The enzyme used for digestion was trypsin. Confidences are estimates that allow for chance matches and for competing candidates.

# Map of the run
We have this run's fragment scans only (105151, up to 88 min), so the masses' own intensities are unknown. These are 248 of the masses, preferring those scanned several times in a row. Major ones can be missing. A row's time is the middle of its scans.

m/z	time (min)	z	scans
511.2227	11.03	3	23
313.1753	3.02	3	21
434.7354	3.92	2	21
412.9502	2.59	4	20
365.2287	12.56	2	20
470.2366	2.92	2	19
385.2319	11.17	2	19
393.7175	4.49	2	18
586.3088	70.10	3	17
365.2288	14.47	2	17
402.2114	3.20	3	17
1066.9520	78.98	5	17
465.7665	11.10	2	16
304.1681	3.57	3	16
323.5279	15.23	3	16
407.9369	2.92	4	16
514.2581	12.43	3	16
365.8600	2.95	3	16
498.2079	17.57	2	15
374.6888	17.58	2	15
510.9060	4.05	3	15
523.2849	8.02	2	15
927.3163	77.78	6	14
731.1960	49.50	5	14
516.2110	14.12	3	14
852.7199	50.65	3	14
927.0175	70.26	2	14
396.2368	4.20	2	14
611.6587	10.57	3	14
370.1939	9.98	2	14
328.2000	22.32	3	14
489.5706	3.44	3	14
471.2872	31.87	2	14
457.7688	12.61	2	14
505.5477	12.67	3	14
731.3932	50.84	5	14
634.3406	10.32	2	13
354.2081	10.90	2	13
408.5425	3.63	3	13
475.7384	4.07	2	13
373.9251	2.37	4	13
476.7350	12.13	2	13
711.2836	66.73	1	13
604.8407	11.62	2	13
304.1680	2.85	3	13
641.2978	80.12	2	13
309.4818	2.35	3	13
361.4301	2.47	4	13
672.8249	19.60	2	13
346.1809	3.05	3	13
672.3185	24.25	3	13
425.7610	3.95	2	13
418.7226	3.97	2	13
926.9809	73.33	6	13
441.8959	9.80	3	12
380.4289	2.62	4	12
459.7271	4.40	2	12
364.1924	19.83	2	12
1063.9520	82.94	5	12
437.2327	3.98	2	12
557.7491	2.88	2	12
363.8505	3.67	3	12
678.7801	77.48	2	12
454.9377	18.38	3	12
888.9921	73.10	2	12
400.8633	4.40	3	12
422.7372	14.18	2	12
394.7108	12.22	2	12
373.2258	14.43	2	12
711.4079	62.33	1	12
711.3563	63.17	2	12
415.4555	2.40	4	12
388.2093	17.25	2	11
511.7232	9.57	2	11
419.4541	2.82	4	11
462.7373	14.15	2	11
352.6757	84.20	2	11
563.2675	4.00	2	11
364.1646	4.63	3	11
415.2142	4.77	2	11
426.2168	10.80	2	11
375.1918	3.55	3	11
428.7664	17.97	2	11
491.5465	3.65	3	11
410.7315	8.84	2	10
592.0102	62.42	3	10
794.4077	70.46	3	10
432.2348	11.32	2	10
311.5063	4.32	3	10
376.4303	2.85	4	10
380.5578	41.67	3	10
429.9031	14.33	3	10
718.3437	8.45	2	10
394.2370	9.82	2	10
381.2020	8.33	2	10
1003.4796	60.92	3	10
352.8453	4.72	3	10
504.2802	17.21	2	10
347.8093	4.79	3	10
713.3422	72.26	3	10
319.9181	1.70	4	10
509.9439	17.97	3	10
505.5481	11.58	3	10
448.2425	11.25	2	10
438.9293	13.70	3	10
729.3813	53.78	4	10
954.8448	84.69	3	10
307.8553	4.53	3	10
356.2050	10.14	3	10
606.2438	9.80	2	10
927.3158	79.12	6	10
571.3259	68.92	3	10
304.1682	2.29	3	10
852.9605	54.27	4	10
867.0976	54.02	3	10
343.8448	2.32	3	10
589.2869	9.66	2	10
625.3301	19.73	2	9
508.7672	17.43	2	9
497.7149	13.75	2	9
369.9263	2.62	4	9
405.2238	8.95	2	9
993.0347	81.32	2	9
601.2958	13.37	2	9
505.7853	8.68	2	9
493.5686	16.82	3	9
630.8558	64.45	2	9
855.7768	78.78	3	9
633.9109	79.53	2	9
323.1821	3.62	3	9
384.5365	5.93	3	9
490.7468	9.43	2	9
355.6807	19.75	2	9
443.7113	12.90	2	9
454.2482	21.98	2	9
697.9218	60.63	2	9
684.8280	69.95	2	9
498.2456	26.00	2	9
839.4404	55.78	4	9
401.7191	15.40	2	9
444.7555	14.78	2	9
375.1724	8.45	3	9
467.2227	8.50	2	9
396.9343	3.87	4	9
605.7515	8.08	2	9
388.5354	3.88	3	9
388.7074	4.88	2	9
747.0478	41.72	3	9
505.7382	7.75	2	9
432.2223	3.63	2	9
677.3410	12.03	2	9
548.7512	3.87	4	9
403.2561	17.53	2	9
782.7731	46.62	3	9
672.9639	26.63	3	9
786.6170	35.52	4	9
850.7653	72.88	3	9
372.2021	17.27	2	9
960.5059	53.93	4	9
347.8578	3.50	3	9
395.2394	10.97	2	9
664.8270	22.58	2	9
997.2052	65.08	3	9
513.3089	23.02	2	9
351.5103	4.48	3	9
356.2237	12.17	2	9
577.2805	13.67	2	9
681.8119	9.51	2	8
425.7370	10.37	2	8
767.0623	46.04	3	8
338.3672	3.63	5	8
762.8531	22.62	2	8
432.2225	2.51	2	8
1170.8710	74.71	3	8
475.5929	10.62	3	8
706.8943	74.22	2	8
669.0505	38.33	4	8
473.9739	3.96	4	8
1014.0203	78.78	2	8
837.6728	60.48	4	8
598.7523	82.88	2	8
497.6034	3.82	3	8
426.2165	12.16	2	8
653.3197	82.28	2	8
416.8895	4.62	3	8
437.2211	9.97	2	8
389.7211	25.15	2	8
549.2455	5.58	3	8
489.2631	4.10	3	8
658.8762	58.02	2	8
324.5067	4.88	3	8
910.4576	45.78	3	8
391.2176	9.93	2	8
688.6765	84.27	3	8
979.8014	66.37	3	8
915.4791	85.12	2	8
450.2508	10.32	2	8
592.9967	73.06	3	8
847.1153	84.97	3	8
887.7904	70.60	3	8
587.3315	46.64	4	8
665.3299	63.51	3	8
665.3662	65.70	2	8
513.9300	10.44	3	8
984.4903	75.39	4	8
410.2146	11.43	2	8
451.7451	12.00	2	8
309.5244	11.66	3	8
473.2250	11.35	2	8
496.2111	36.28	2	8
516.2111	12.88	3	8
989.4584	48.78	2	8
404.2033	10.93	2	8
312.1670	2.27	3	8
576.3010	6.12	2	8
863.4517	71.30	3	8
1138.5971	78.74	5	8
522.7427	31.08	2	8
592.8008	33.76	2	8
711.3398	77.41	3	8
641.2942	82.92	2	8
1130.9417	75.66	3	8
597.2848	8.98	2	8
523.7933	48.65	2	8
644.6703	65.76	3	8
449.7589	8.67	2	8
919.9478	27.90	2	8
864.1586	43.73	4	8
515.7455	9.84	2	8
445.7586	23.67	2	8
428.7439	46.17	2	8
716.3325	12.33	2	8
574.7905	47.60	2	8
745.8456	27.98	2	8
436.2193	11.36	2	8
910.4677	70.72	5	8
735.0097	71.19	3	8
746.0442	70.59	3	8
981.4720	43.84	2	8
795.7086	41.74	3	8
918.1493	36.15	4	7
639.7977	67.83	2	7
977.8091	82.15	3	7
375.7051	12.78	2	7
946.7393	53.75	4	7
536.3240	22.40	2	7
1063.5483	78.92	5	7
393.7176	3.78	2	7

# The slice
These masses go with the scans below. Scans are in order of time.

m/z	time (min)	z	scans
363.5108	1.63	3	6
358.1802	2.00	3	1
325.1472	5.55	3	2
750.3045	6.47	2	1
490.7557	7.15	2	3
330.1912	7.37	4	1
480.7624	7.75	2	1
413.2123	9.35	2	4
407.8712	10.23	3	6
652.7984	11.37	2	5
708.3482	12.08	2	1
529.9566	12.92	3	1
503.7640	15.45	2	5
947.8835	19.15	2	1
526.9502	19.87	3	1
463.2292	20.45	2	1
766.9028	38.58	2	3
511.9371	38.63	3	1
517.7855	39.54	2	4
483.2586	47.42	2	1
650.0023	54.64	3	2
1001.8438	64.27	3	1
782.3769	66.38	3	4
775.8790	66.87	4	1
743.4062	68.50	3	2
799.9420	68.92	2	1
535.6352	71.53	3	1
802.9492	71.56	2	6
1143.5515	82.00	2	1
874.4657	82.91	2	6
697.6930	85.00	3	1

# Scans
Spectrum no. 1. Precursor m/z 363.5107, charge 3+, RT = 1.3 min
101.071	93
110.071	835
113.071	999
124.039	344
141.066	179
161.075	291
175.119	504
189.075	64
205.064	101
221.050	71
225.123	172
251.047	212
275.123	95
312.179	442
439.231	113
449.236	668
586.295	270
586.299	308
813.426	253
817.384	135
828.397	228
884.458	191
Peptide call: GM[Oxidation]AGGLHHHR
Confidence in the match: 0.99
Peak annotations: immonium H 110.071; b2-64 141.066; y1 175.119; b2 205.064; y3^2 225.123; internal-HH 275.123; y2 312.179; b6-64 439.231; y3 449.236; y4 586.295; y7 813.426; y8 884.458

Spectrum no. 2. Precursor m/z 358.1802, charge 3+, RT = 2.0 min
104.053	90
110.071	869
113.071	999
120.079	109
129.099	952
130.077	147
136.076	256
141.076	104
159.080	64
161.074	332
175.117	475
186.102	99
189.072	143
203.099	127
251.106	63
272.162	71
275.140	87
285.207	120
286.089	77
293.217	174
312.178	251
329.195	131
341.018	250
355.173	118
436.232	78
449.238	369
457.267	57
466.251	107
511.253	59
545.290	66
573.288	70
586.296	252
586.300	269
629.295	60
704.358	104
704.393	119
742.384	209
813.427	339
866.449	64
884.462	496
Against scan 1, the neutral mass is about 15.99 Da lighter. Recurring here: scan 1's y1, y2, y3, y4, y7 and y8. Moved by the same mass: that scan's b2 to 189.072.
Peptide call: GMAGGLHHHR
Confidence in the match: 0.99
Peak annotations: immonium M 104.053; immonium H 110.071; a2 161.074; y1 175.117; b2 189.072; y2 312.178; y3 449.238; y4 586.296; y7 813.427; y8 884.462

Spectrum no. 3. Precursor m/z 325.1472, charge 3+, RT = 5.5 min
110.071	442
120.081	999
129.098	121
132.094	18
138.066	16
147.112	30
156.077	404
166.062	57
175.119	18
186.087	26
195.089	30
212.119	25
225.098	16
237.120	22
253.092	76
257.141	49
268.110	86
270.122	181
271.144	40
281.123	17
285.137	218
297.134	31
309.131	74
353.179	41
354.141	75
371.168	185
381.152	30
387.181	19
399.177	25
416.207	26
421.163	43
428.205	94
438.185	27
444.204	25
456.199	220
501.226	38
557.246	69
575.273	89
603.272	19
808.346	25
Peptide call: FHGGGFTNH
Confidence in the match: 0.99
Peak annotations: immonium H 110.071; immonium F 120.081; y1-18 138.066; y1 156.077; y3^2 186.087; internal-HG 195.089; y2-17 253.092; a2 257.141; y2 270.122; b2 285.137; internal-HGGG 309.131; y3-17 354.141; y3 371.168; b4 399.177; a5 428.205; b5-18 438.185; b5 456.199; y5-18 557.246; a6 575.273; b6 603.272; y8-18 808.346

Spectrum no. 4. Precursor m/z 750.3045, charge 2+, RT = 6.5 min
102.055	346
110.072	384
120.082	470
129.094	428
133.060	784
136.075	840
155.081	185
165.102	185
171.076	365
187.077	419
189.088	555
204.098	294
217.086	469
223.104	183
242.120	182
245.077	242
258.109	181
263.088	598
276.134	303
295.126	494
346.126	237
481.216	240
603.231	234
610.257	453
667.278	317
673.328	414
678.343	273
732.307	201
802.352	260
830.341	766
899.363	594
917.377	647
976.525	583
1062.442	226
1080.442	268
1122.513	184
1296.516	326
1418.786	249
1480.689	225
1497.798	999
Peptide call: HSGQAEGYSYTDAN
Confidence in the match: 0.99
Peak annotations: immonium E 102.055; immonium H 110.072; y1 133.060; immonium Y 136.075; y2 204.098; internal-AEG 258.109; b5 481.216; b6 610.257; b7 667.278; a8 802.352; b8 830.341; b9-18 899.363; b9 917.377; b10-18 1062.442; b10 1080.442; b12 1296.516

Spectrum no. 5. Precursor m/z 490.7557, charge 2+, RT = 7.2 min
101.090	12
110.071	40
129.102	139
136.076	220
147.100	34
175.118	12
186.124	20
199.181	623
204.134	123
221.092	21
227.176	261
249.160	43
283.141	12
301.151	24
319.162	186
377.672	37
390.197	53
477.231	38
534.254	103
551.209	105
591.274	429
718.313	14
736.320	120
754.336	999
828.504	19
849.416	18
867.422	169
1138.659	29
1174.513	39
Peptide call: ILYGGSAN[Deamidated]GK
Confidence in the match: 0.99
Peak annotations: y1-18 129.102; immonium Y 136.076; y2-18 186.124; a2 199.181; y2 204.134; internal-YG 221.092; b2 227.176; y3-18 301.151; y3 319.162; y8^2 377.672; y4 390.197; y5 477.231; y6 534.254; y7 591.274; y8-18 736.320; y8 754.336; y9-18 849.416; y9 867.422

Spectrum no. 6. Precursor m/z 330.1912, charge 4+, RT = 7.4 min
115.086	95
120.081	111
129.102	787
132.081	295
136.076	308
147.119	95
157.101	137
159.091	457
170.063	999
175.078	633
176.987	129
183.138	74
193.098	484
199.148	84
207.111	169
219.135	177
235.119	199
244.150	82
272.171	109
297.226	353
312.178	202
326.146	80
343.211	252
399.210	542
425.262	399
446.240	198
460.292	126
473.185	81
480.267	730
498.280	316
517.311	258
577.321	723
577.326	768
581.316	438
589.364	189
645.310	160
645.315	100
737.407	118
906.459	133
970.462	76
Peptide call: GYKPVPVPHAPR
Confidence in the match: 0.90
Peak annotations: immonium Y 136.076; a2 193.098; y2 272.171; y3 343.211; b4 446.240; y4 480.267; y5 577.321

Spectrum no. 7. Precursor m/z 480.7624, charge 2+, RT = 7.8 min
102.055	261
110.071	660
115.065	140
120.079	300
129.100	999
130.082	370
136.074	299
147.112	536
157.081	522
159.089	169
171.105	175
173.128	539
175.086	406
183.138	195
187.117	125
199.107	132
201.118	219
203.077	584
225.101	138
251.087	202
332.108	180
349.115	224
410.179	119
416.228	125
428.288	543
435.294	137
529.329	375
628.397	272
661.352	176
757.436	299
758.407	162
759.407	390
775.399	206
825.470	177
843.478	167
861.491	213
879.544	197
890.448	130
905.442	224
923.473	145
Peptide call: SDEVTPLAK selected as M+1
Confidence in the match: 0.90
Peak annotations: immonium E 102.055; y1-18 129.100; y1 147.112; b3 332.108; y4 428.288; y5 529.329; y6 628.397; y7 757.436

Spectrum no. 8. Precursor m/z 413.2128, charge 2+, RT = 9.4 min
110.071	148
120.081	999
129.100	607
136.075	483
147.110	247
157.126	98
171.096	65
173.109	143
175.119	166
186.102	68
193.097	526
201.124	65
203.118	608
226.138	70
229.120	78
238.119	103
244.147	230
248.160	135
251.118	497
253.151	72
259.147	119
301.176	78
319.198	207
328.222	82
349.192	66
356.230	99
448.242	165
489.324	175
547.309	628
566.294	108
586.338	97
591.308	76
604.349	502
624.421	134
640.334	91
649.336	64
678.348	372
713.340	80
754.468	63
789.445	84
Peptide call: FMVEATK
Confidence in the match: 0.99
Peak annotations: immonium F 120.081; y1 147.110; y2 248.160; a2 251.118; y3 319.198; y4 448.242; y5 547.309; y6 678.348

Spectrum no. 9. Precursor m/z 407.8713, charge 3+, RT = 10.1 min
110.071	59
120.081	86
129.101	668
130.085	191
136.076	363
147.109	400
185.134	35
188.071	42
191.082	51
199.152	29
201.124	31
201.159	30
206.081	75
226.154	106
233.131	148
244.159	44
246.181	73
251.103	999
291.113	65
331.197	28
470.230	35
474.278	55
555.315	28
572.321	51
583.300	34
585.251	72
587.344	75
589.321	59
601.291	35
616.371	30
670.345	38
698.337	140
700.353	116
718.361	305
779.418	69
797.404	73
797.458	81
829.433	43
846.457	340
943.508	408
Peptide call: DYPKEDDLVK
Confidence in the match: 0.99
Peak annotations: y1-18 129.101; y1-17 130.085; immonium Y 136.076; internal-PK 226.154; y2 246.181; a2 251.103; internal-PKEDD 585.251; y5 589.321; internal-PKEDDL 698.337; y6-18 700.353; y6 718.361; y7-17 829.433; y7 846.457; y8 943.508

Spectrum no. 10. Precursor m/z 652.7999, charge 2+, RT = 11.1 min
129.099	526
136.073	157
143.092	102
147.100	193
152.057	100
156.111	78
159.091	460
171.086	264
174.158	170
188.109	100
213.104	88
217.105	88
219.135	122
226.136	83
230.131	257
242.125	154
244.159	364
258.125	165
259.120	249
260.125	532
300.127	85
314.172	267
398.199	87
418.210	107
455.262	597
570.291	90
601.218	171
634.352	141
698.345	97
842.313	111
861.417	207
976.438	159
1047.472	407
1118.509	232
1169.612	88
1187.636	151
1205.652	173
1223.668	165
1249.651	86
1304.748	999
Peptide call: WAADYQDPNPK
Confidence in the match: 0.99
Peak annotations: immonium Y 136.073; immonium W 159.091; a2 230.131; b2 258.125; y4 455.262; y5 570.291; y6 698.345; y7 861.417; y8 976.438; y9 1047.472; y10 1118.509

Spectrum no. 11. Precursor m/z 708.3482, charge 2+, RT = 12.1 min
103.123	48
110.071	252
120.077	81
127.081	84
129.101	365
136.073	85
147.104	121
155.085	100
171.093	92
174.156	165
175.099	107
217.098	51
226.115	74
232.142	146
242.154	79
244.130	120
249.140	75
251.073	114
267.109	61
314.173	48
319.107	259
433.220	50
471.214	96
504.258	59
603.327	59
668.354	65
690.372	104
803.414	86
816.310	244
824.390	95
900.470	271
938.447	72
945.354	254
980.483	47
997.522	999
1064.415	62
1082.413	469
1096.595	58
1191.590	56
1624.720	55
Peptide call: NGM[Oxidation]VPPPQQFAGR selected as M+1
Confidence in the match: 0.90
Peak annotations: y2 232.142; b3 319.107; y4-17 433.220; y7 803.414; y8 900.470; y9 997.522; y10 1096.595

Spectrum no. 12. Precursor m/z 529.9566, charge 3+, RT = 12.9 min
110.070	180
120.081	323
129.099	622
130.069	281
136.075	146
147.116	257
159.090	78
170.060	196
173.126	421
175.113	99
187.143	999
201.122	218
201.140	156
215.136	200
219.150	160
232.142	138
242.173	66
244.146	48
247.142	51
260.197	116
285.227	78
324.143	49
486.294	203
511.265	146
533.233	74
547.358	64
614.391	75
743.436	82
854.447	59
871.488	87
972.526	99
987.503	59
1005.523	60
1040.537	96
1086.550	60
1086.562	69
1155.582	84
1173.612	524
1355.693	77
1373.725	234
Peptide call: TLSISNTQEKPELK
Confidence in the match: 0.99
Peak annotations: y1 147.116; a2 187.143; internal-LS 201.122; b2 215.136; y2 260.197; y4 486.294; y5 614.391; y6 743.436; y7-17 854.447; y7 871.488; y8 972.526; y9 1086.562; y10-18 1155.582; y10 1173.612; y12-18 1355.693; y12 1373.725

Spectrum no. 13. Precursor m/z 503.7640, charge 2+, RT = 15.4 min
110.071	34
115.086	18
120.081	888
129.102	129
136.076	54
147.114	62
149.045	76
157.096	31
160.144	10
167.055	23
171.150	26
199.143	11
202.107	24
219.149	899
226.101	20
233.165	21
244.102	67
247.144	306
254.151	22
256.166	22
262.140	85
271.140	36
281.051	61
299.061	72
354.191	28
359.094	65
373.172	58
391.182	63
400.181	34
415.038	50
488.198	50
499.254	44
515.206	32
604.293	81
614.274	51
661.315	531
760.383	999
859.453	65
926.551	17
Peptide call: FVVGVNEDK
Confidence in the match: 0.99
Peak annotations: immonium F 120.081; y1-18 129.102; y1 147.114; internal-VG 157.096; internal-VV-28 171.150; internal-VV 199.143; a2 219.149; b2 247.144; internal-VVG 256.166; y2 262.140; internal-GVN 271.140; y3-18 373.172; y3 391.182; internal-GVNE 400.181; y4-17 488.198; y5 604.293; y6 661.315; y7 760.383; y8 859.453

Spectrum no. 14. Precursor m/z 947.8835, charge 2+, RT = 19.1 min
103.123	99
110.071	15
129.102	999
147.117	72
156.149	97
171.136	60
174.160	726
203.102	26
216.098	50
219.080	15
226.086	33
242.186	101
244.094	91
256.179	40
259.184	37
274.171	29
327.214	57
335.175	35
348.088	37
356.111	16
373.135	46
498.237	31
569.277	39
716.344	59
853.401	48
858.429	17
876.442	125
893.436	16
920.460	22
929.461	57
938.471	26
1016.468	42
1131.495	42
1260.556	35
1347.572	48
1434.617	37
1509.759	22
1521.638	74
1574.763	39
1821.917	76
Peptide call: NEESSSEDYHFAYGMK selected as M+1
Confidence in the match: 0.99
Peak annotations: immonium H 110.071; y1-18 129.102; a2 216.098; b2-18 226.086; b2 244.094; y3 335.175; b3-17 356.111; b3 373.135; y4 498.237; y5 569.277; y6 716.344; y7 853.401; y8 1016.468; y9 1131.495; y11 1347.572; y12 1434.617; y13 1521.638

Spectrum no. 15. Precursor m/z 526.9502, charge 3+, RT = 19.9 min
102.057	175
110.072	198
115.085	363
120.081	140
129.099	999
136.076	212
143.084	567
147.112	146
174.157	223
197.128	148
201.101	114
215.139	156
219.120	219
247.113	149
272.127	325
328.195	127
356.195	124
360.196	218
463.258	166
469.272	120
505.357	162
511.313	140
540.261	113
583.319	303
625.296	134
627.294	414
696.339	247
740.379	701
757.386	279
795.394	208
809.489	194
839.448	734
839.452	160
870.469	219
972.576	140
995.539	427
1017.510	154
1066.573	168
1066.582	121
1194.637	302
Peptide call: AAEIGAAGVVLSNHGGR
Confidence in the match: 0.99
Peak annotations: immonium H 110.072; a2 115.085; b3 272.127; y5 540.261; y6 627.294; y7 740.379; y8 839.448; b10 839.452; y10 995.539; y11 1066.573; y13 1194.637

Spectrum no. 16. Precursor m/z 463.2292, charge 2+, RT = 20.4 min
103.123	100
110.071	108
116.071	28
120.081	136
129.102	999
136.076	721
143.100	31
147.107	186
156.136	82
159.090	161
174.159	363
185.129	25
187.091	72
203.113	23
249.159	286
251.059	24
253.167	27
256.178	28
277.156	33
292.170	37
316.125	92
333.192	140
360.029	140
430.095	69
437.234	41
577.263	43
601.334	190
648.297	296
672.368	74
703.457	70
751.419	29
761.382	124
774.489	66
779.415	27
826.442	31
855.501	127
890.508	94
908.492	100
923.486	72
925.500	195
Peptide call: YLADEWK selected as M+1
Confidence in the match: 0.75
Peak annotations: y1-18 129.102; immonium Y 136.076; immonium W 159.090; a2 249.159; b2 277.156; y2 333.192; y4 577.263; y5 648.297; y6 761.382

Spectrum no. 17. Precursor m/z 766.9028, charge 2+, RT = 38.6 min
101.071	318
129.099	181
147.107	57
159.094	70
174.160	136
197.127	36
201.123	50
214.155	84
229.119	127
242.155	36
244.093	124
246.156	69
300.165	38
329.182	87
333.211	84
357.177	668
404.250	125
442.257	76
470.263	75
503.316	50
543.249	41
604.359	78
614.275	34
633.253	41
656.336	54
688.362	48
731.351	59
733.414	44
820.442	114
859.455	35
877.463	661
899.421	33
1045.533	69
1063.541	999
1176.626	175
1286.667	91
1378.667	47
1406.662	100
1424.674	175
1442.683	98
Peptide call: LDQIWGSETVASVK
Confidence in the match: 0.99
Peak annotations: immonium Q 101.071; immonium W 159.094; a2 201.123; b2 229.119; internal-DQ 244.093; a3 329.182; y3 333.211; b3 357.177; y4 404.250; b4 470.263; y5 503.316; b5 656.336; y7 733.414; y8 820.442; y9-18 859.455; y9 877.463; y10-18 1045.533; y10 1063.541; y11 1176.626; y12-18 1286.667

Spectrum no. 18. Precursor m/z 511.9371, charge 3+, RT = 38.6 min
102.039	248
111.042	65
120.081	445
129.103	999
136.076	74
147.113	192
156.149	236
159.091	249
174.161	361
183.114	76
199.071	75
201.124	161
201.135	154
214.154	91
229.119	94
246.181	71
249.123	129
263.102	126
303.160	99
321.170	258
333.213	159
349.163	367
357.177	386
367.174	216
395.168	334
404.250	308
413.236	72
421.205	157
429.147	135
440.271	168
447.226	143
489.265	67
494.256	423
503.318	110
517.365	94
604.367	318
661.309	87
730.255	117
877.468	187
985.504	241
Peptide call: LDQIWGSETVASVK selected as M+1
Confidence in the match: 0.99
Peak annotations: y1-18 129.103; y1 147.113; immonium W 159.091; a2 201.124; b2 229.119; y2 246.181; y3 333.213; b3 357.177; y4 404.250; y5 503.318; y6 604.367; y9 877.468

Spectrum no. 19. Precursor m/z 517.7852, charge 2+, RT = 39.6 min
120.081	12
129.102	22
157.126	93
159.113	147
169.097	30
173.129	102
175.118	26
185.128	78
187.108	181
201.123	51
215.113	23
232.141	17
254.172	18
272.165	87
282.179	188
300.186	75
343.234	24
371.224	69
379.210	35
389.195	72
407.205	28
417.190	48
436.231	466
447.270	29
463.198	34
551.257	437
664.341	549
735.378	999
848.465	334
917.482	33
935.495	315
Peptide call: VSIAIN[Deamidated]GFGR
Confidence in the match: 0.99
Peak annotations: immonium F 120.081; a2 159.113; b2-18 169.097; internal-SI-28 173.129; y1 175.118; internal-IA 185.128; b2 187.108; internal-SI 201.123; y2-17 215.113; y2 232.141; b3-18 282.179; a4 343.234; b4 371.224; y3 379.210; y4 436.231; y5 551.257; y6 664.341; y7 735.378; y8 848.465; y9-18 917.482; y9 935.495

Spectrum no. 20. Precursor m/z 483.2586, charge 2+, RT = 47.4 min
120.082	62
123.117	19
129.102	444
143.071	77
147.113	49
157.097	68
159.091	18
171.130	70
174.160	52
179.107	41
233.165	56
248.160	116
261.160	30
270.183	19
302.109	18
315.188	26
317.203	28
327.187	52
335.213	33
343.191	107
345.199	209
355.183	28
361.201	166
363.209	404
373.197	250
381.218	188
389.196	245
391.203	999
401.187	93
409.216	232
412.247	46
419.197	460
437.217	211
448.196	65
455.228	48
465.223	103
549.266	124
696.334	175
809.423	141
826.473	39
Peptide call: GVLFWDTK
Confidence in the match: 0.98
Peak annotations: immonium F 120.082; a2 129.102; y1 147.113; b2 157.097; immonium W 159.091; y2 248.160; b3 270.183; y4 549.266; y5 696.334; y6 809.423

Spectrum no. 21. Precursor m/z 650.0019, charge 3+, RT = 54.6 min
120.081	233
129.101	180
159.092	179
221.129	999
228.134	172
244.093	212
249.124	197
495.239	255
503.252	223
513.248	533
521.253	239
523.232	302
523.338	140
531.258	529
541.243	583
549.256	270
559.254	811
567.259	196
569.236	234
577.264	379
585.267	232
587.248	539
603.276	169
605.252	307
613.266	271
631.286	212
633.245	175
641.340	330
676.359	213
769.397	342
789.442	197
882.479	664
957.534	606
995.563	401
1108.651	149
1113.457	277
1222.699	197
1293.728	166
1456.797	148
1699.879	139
Peptide call: TFDQYANLILQHTVER
Confidence in the match: 0.99
Peak annotations: immonium F 120.081; a2 221.129; b2 249.124; y5 641.340; y6 769.397; y7 882.479; y8 995.563; y9 1108.651; y10 1222.699; y11 1293.728; y12 1456.797; y14 1699.879

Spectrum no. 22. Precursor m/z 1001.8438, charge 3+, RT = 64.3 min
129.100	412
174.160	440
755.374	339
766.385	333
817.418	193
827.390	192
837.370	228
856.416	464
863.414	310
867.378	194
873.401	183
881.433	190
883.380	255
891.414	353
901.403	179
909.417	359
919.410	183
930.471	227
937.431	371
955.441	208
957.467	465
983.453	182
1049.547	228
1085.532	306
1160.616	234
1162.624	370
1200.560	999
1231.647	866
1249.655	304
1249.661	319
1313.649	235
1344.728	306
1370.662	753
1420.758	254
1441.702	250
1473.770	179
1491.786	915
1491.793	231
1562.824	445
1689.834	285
Peptide call: APEALFHPSVLSLEAAGIDQTTYNSIMK
Confidence in the match: 0.90
Peak annotations: y6 755.374; b7 766.385; y7 856.416; y8 957.467; b10 1049.547; y9 1085.532; b11 1162.624; y10 1200.560; b12-18 1231.647; b12 1249.655; y11 1313.649; b13-18 1344.728; y12 1370.662; y13 1441.702; b14-18 1473.770; b14 1491.786; b15 1562.824

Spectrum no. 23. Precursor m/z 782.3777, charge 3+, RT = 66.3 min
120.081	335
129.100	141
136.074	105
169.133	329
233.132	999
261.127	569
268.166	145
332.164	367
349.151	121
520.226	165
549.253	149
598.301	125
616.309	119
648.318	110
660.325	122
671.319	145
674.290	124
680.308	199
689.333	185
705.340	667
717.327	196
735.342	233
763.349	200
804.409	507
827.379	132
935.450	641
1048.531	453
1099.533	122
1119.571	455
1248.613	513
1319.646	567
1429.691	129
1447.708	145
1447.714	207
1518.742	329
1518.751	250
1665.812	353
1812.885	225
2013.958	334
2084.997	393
Peptide call: M[Oxidation]LASNFFAQAEALMVGKDEEK
Confidence in the match: 0.99
Peak annotations: immonium F 120.081; a2 233.132; b2 261.127; b3-64 268.166; b3 332.164; internal-SNF 349.151; y4 520.226; b6-64 616.309; y5 648.318; y12^2 660.325; b6 680.308; y6 705.340; y7 804.409; b7 827.379; y8 935.450; y9 1048.531; y20^2 1099.533; y10 1119.571; y11 1248.613; y12 1319.646; y13-18 1429.691; y13 1447.708; y14 1518.751; y15 1665.812; y16 1812.885; y18 2013.958; y19 2084.997

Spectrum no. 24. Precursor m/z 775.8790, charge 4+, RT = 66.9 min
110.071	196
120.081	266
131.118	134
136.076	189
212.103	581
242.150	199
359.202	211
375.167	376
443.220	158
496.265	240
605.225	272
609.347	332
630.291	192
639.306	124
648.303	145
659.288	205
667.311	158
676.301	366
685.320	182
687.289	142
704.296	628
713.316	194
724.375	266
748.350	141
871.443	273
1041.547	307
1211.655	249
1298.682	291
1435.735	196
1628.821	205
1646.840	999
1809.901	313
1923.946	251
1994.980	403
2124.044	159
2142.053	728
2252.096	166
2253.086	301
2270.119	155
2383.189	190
Peptide call: DDPNYILQFANYPNHSGLGLFDIHSPR
Confidence in the match: 0.99
Peak annotations: immonium H 110.071; immonium F 120.081; immonium Y 136.076; internal-PN 212.103; internal-LQ 242.150; y3 359.202; internal-PNY 375.167; y4 496.265; b5 605.225; y5 609.347; y6 724.375; y7 871.443; y9 1041.547; y11 1211.655; y12 1298.682; y13 1435.735; y15-18 1628.821; y15 1646.840; y16 1809.901; y17 1923.946; y18 1994.980; y19-18 2124.044; y19 2142.053; y20-18 2252.096; y20-17 2253.086; y20 2270.119; y21 2383.189

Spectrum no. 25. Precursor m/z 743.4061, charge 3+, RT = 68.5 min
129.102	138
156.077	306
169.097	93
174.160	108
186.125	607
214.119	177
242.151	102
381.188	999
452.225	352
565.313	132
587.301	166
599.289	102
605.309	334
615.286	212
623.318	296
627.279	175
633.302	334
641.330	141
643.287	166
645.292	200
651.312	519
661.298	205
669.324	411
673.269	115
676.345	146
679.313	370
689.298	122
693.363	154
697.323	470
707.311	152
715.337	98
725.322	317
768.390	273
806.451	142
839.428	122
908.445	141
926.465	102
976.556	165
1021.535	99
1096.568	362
Peptide call: NVPGVETANVASLGLLQLAPGAH
Confidence in the match: 0.90
Peak annotations: y1 156.077; a2 186.125; b2 214.119; y4 381.188; y5 452.225; y6 565.313; y7-17 676.345; y7 693.363; b8 768.390; y8 806.451; y10 976.556

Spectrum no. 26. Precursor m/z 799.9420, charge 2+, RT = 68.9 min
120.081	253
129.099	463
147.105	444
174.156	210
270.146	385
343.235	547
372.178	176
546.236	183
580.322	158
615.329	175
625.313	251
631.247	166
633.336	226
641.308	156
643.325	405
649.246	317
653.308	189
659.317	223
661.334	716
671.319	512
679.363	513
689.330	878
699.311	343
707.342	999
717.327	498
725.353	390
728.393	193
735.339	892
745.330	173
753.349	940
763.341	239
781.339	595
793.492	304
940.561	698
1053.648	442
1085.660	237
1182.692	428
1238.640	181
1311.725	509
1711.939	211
Peptide call: SSIEEIFLHSLPVK
Confidence in the match: 0.90
Peak annotations: immonium F 120.081; b3-18 270.146; y3 343.235; internal-IEE 372.178; b5 546.236; b6-18 641.308; b6 659.317; y7 793.492; y8 940.561; y9 1053.648; y10 1182.692; b11-18 1238.640; y11 1311.725

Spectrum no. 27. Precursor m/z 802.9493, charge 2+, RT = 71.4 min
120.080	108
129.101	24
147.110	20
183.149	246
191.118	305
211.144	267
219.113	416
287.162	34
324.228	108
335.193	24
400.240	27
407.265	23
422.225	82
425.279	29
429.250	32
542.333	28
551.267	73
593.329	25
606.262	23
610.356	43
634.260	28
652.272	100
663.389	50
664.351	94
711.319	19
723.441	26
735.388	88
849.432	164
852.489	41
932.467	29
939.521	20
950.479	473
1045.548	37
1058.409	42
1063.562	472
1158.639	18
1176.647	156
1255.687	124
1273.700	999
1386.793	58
Peptide call: AFLPLLTNALESTSK
Confidence in the match: 0.99
Peak annotations: immonium F 120.080; y1-18 129.101; y1 147.110; internal-LP-28 183.149; a2 191.118; internal-LP 211.144; b2 219.113; internal-LPL 324.228; y3 335.193; y4 422.225; internal-PLLT 425.279; b4 429.250; b5 542.333; y5 551.267; internal-PLLTNA 610.356; y6 664.351; y7 735.388; y8 849.432; y9-18 932.467; y9 950.479; y10-18 1045.548; y10 1063.562; y11-18 1158.639; y11 1176.647; y12-18 1255.687; y12 1273.700; y13 1386.793

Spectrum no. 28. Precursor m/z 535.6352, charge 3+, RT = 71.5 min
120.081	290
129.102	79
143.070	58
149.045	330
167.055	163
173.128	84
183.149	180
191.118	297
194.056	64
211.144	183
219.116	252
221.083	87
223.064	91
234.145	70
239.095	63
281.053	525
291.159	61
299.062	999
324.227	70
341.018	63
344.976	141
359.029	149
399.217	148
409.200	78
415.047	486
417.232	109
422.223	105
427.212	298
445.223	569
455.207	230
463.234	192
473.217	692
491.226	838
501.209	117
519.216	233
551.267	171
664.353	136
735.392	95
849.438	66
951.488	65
Same neutral mass as scan 27, at another charge and at about the same time. The peaks in common include that scan's b2, y4, y5, y6, y7 and y8.
Peptide call: AFLPLLTNALESTSK
Confidence in the match: 0.99
Peak annotations: immonium F 120.081; y1-18 129.102; a2 191.118; b2 219.116; y2 234.145; y4 422.223; y5 551.267; y6 664.353; y7 735.392; y8 849.438

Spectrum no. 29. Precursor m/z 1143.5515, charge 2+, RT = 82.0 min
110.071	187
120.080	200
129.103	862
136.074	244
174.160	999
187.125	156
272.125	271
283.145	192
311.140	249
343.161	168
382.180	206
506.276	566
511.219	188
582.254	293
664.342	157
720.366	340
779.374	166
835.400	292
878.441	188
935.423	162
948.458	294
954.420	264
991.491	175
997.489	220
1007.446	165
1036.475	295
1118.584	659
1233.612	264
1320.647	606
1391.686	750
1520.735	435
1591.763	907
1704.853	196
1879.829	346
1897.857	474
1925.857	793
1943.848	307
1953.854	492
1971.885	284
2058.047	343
Peptide call: YFAEAIAEASDGLLDVDSPFR
Confidence in the match: 0.99
Peak annotations: immonium F 120.080; immonium Y 136.074; internal-AEA 272.125; a2 283.145; b2 311.140; b3 382.180; y4 506.276; b4 511.219; b5 582.254; y6 720.366; y7 835.400; b9-18 948.458; y10 1118.584; y11 1233.612; y12 1320.647; y13 1391.686; y14 1520.735; y15 1591.763; y16 1704.853

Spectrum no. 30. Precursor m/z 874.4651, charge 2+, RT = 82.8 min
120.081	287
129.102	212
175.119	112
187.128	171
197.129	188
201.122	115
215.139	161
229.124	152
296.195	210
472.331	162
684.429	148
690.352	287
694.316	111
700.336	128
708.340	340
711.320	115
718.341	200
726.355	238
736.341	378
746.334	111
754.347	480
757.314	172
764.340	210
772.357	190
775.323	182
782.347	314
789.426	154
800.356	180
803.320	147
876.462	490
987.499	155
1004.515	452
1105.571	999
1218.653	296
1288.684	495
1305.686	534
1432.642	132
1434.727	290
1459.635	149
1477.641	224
Peptide call: ITVESLTQSVCDLALR
Confidence in the match: 0.99
Peak annotations: y1 175.119; b2-18 197.129; internal-TV 201.122; b2 215.139; b3-18 296.195; y4 472.331; y6 690.352; y7 789.426; y8 876.462; y9-17 987.499; y9 1004.515; y10 1105.571; y11 1218.653; y12 1305.686; y13 1434.727

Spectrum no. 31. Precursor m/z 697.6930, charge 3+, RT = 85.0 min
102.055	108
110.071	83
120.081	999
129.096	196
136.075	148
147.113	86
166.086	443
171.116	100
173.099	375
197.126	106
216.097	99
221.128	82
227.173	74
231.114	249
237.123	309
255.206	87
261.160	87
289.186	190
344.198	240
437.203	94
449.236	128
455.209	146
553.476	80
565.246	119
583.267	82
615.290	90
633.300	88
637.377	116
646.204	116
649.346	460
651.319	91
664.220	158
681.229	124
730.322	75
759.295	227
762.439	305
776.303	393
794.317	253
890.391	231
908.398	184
Peptide call: [Gln->pyro-Glu]-QIETQFGSLDNLISLTNSK
Confidence in the match: 0.90
Peak annotations: immonium E 102.055; immonium F 120.081; y1 147.113; y3-17^2 166.086; a2 197.126; b4-18 437.203; y4 449.236; b4 455.209; b5 583.267; y6 649.346; y7 762.439

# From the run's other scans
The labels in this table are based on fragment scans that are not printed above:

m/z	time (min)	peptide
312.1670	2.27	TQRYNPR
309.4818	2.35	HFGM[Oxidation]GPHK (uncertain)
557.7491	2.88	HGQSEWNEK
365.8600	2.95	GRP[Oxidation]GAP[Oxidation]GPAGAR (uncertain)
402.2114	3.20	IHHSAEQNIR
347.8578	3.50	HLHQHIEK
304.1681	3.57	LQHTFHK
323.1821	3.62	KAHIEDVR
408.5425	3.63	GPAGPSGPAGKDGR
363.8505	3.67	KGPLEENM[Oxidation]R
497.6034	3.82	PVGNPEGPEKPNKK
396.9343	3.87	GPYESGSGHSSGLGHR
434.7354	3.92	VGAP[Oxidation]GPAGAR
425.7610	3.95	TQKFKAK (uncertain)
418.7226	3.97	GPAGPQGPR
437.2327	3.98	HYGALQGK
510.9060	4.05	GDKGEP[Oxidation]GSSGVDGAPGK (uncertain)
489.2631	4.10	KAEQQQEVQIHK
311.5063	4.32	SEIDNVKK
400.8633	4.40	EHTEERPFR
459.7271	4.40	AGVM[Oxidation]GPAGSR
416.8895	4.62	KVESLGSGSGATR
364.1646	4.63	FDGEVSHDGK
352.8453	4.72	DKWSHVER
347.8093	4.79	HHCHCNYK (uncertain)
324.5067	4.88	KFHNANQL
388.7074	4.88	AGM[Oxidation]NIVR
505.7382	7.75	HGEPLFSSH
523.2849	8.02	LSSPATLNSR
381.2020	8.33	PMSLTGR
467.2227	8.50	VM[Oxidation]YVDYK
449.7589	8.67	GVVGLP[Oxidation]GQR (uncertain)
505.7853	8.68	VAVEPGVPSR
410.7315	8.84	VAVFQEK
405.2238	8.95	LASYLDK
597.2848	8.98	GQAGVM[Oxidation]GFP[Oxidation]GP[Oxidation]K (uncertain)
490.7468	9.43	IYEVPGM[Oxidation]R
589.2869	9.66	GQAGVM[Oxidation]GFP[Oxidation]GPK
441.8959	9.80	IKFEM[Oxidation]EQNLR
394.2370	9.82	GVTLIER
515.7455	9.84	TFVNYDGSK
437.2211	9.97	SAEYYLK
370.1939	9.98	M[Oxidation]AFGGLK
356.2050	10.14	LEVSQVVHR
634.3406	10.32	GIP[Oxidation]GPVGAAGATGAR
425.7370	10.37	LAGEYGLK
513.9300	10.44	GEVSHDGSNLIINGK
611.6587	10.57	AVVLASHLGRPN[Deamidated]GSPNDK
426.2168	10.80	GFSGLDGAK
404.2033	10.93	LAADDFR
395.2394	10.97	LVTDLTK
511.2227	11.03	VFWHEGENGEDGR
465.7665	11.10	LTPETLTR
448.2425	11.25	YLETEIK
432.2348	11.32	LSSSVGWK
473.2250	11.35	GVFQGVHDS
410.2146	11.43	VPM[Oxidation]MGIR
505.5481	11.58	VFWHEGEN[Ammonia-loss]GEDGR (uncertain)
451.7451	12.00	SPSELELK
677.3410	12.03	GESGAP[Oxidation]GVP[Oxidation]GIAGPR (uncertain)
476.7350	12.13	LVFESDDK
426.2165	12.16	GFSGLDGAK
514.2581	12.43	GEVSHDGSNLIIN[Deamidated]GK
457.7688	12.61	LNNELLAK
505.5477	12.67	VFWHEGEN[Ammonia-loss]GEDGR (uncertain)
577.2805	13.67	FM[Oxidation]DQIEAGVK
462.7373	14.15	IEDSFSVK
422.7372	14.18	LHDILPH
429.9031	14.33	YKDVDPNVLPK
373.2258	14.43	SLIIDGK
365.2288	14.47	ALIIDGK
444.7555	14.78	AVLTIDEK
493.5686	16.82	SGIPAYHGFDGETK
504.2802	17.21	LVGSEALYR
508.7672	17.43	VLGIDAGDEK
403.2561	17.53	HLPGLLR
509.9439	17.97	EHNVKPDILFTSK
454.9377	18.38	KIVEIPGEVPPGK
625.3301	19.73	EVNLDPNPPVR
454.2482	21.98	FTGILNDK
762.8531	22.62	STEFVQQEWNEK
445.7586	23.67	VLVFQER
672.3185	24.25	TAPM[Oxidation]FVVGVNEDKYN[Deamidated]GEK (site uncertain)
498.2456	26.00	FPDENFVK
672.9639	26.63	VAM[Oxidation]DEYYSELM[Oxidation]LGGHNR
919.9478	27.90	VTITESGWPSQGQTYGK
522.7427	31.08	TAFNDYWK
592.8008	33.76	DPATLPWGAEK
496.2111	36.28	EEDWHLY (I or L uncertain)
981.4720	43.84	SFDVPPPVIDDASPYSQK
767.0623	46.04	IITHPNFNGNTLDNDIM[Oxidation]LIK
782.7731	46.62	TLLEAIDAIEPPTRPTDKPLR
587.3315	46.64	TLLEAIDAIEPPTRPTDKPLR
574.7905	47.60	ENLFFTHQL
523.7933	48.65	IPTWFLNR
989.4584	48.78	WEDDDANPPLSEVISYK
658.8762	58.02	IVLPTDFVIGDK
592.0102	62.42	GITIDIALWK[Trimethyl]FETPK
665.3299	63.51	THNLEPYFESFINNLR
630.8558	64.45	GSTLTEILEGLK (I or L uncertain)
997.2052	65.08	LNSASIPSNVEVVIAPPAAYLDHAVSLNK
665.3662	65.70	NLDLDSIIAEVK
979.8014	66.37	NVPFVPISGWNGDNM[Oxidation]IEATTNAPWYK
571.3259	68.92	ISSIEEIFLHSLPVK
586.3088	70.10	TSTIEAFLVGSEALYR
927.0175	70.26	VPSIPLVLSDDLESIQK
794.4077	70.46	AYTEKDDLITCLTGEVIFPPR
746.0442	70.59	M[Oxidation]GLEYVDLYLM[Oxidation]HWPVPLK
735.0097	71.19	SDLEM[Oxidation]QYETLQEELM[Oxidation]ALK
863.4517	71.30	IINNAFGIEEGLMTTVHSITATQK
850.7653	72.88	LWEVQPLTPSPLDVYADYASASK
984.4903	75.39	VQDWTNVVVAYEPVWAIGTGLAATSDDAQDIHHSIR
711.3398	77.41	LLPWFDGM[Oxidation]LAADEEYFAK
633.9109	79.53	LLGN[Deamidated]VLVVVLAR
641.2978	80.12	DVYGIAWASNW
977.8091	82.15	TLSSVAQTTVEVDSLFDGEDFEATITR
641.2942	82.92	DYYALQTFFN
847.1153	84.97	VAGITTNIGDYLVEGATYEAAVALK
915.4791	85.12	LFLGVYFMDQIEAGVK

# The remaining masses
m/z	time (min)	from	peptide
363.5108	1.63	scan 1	GM[Oxidation]AGGLHHHR
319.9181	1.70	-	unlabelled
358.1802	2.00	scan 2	GMAGGLHHHR
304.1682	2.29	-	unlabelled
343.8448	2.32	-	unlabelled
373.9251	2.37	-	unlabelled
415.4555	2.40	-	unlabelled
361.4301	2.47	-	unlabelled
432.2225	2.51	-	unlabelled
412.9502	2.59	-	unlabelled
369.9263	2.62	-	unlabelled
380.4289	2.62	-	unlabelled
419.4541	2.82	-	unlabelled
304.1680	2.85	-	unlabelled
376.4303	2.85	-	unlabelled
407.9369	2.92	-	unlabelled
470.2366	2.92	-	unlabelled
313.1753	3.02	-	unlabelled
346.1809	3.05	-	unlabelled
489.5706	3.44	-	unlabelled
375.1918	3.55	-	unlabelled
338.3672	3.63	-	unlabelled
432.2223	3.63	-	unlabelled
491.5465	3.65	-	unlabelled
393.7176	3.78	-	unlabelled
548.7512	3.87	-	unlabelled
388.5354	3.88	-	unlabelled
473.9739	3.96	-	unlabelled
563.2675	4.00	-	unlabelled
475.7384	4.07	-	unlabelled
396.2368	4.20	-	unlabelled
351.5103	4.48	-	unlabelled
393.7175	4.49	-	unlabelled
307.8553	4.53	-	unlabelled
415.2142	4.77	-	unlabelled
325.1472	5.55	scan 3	FHGGGFTNH
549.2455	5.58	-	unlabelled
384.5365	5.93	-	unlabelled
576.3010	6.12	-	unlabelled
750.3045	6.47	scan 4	HSGQAEGYSYTDAN
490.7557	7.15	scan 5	ILYGGSAN[Deamidated]GK
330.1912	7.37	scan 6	GYKPVPVPHAPR
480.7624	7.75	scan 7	SDEVTPLAK selected as M+1
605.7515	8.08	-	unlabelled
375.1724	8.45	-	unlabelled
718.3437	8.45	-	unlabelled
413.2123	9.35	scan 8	FMVEATK
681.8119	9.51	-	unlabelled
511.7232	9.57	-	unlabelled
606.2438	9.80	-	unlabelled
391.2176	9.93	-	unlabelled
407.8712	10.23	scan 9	DYPKEDDLVK
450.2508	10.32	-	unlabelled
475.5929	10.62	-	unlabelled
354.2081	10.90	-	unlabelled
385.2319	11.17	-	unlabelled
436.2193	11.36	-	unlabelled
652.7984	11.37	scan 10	WAADYQDPNPK
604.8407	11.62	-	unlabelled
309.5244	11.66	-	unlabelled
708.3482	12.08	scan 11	NGM[Oxidation]VPPPQQFAGR selected as M+1
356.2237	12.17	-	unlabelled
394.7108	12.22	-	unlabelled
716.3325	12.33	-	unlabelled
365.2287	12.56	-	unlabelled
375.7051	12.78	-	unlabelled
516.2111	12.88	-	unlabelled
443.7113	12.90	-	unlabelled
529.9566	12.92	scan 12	TLSISNTQEKPELK
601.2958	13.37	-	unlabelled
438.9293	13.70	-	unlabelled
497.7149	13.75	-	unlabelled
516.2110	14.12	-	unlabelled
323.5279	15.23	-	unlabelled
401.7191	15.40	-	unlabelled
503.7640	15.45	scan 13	FVVGVNEDK
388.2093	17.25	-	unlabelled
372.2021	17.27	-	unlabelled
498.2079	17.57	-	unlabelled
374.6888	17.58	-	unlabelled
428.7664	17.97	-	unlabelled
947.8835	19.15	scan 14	NEESSSEDYHFAYGMK selected as M+1
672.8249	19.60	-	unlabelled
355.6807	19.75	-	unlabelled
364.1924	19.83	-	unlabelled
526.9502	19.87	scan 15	AAEIGAAGVVLSNHGGR
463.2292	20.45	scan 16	YLADEWK selected as M+1 (uncertain)
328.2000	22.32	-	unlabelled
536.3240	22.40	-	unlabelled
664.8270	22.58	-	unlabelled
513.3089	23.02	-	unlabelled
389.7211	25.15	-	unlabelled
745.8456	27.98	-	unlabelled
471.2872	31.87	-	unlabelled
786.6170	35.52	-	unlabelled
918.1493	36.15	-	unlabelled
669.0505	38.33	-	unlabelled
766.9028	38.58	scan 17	LDQIWGSETVASVK
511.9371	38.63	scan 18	LDQIWGSETVASVK selected as M+1
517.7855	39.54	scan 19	VSIAIN[Deamidated]GFGR
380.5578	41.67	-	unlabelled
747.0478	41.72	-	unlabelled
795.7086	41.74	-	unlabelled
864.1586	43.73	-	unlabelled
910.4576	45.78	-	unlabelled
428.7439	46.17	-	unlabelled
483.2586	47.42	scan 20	GVLFWDTK
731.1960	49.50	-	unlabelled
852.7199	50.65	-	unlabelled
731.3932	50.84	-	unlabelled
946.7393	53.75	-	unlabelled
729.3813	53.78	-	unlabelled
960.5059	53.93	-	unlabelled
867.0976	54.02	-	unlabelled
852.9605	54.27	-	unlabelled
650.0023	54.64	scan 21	TFDQYANLILQHTVER
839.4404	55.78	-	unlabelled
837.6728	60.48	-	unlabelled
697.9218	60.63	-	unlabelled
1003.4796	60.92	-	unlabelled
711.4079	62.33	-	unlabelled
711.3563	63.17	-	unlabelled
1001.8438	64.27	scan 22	APEALFHPSVLSLEAAGIDQTTYNSIMK
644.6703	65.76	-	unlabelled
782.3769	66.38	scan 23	M[Oxidation]LASNFFAQAEALMVGKDEEK
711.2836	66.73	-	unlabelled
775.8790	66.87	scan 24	DDPNYILQFANYPNHSGLGLFDIHSPR
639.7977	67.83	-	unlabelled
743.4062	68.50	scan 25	NVPGVETANVASLGLLQLAPGAH
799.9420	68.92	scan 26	SSIEEIFLHSLPVK
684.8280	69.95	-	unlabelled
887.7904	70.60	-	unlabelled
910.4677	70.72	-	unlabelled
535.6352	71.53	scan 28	AFLPLLTNALESTSK
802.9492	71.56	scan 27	AFLPLLTNALESTSK
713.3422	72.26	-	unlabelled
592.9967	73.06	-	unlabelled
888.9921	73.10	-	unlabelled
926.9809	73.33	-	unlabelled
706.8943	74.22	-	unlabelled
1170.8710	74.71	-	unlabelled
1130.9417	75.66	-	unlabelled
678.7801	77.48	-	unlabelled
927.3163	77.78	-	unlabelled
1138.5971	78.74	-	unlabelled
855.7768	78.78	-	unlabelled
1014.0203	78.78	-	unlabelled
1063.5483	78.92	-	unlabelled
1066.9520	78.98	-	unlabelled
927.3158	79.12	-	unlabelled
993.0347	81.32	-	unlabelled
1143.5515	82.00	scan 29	YFAEAIAEASDGLLDVDSPFR
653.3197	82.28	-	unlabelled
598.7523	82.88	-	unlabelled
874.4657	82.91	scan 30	ITVESLTQSVCDLALR
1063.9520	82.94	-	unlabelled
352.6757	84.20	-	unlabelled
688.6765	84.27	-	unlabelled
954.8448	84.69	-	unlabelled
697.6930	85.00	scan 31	[Gln->pyro-Glu]-QIETQFGSLDNLISLTNSK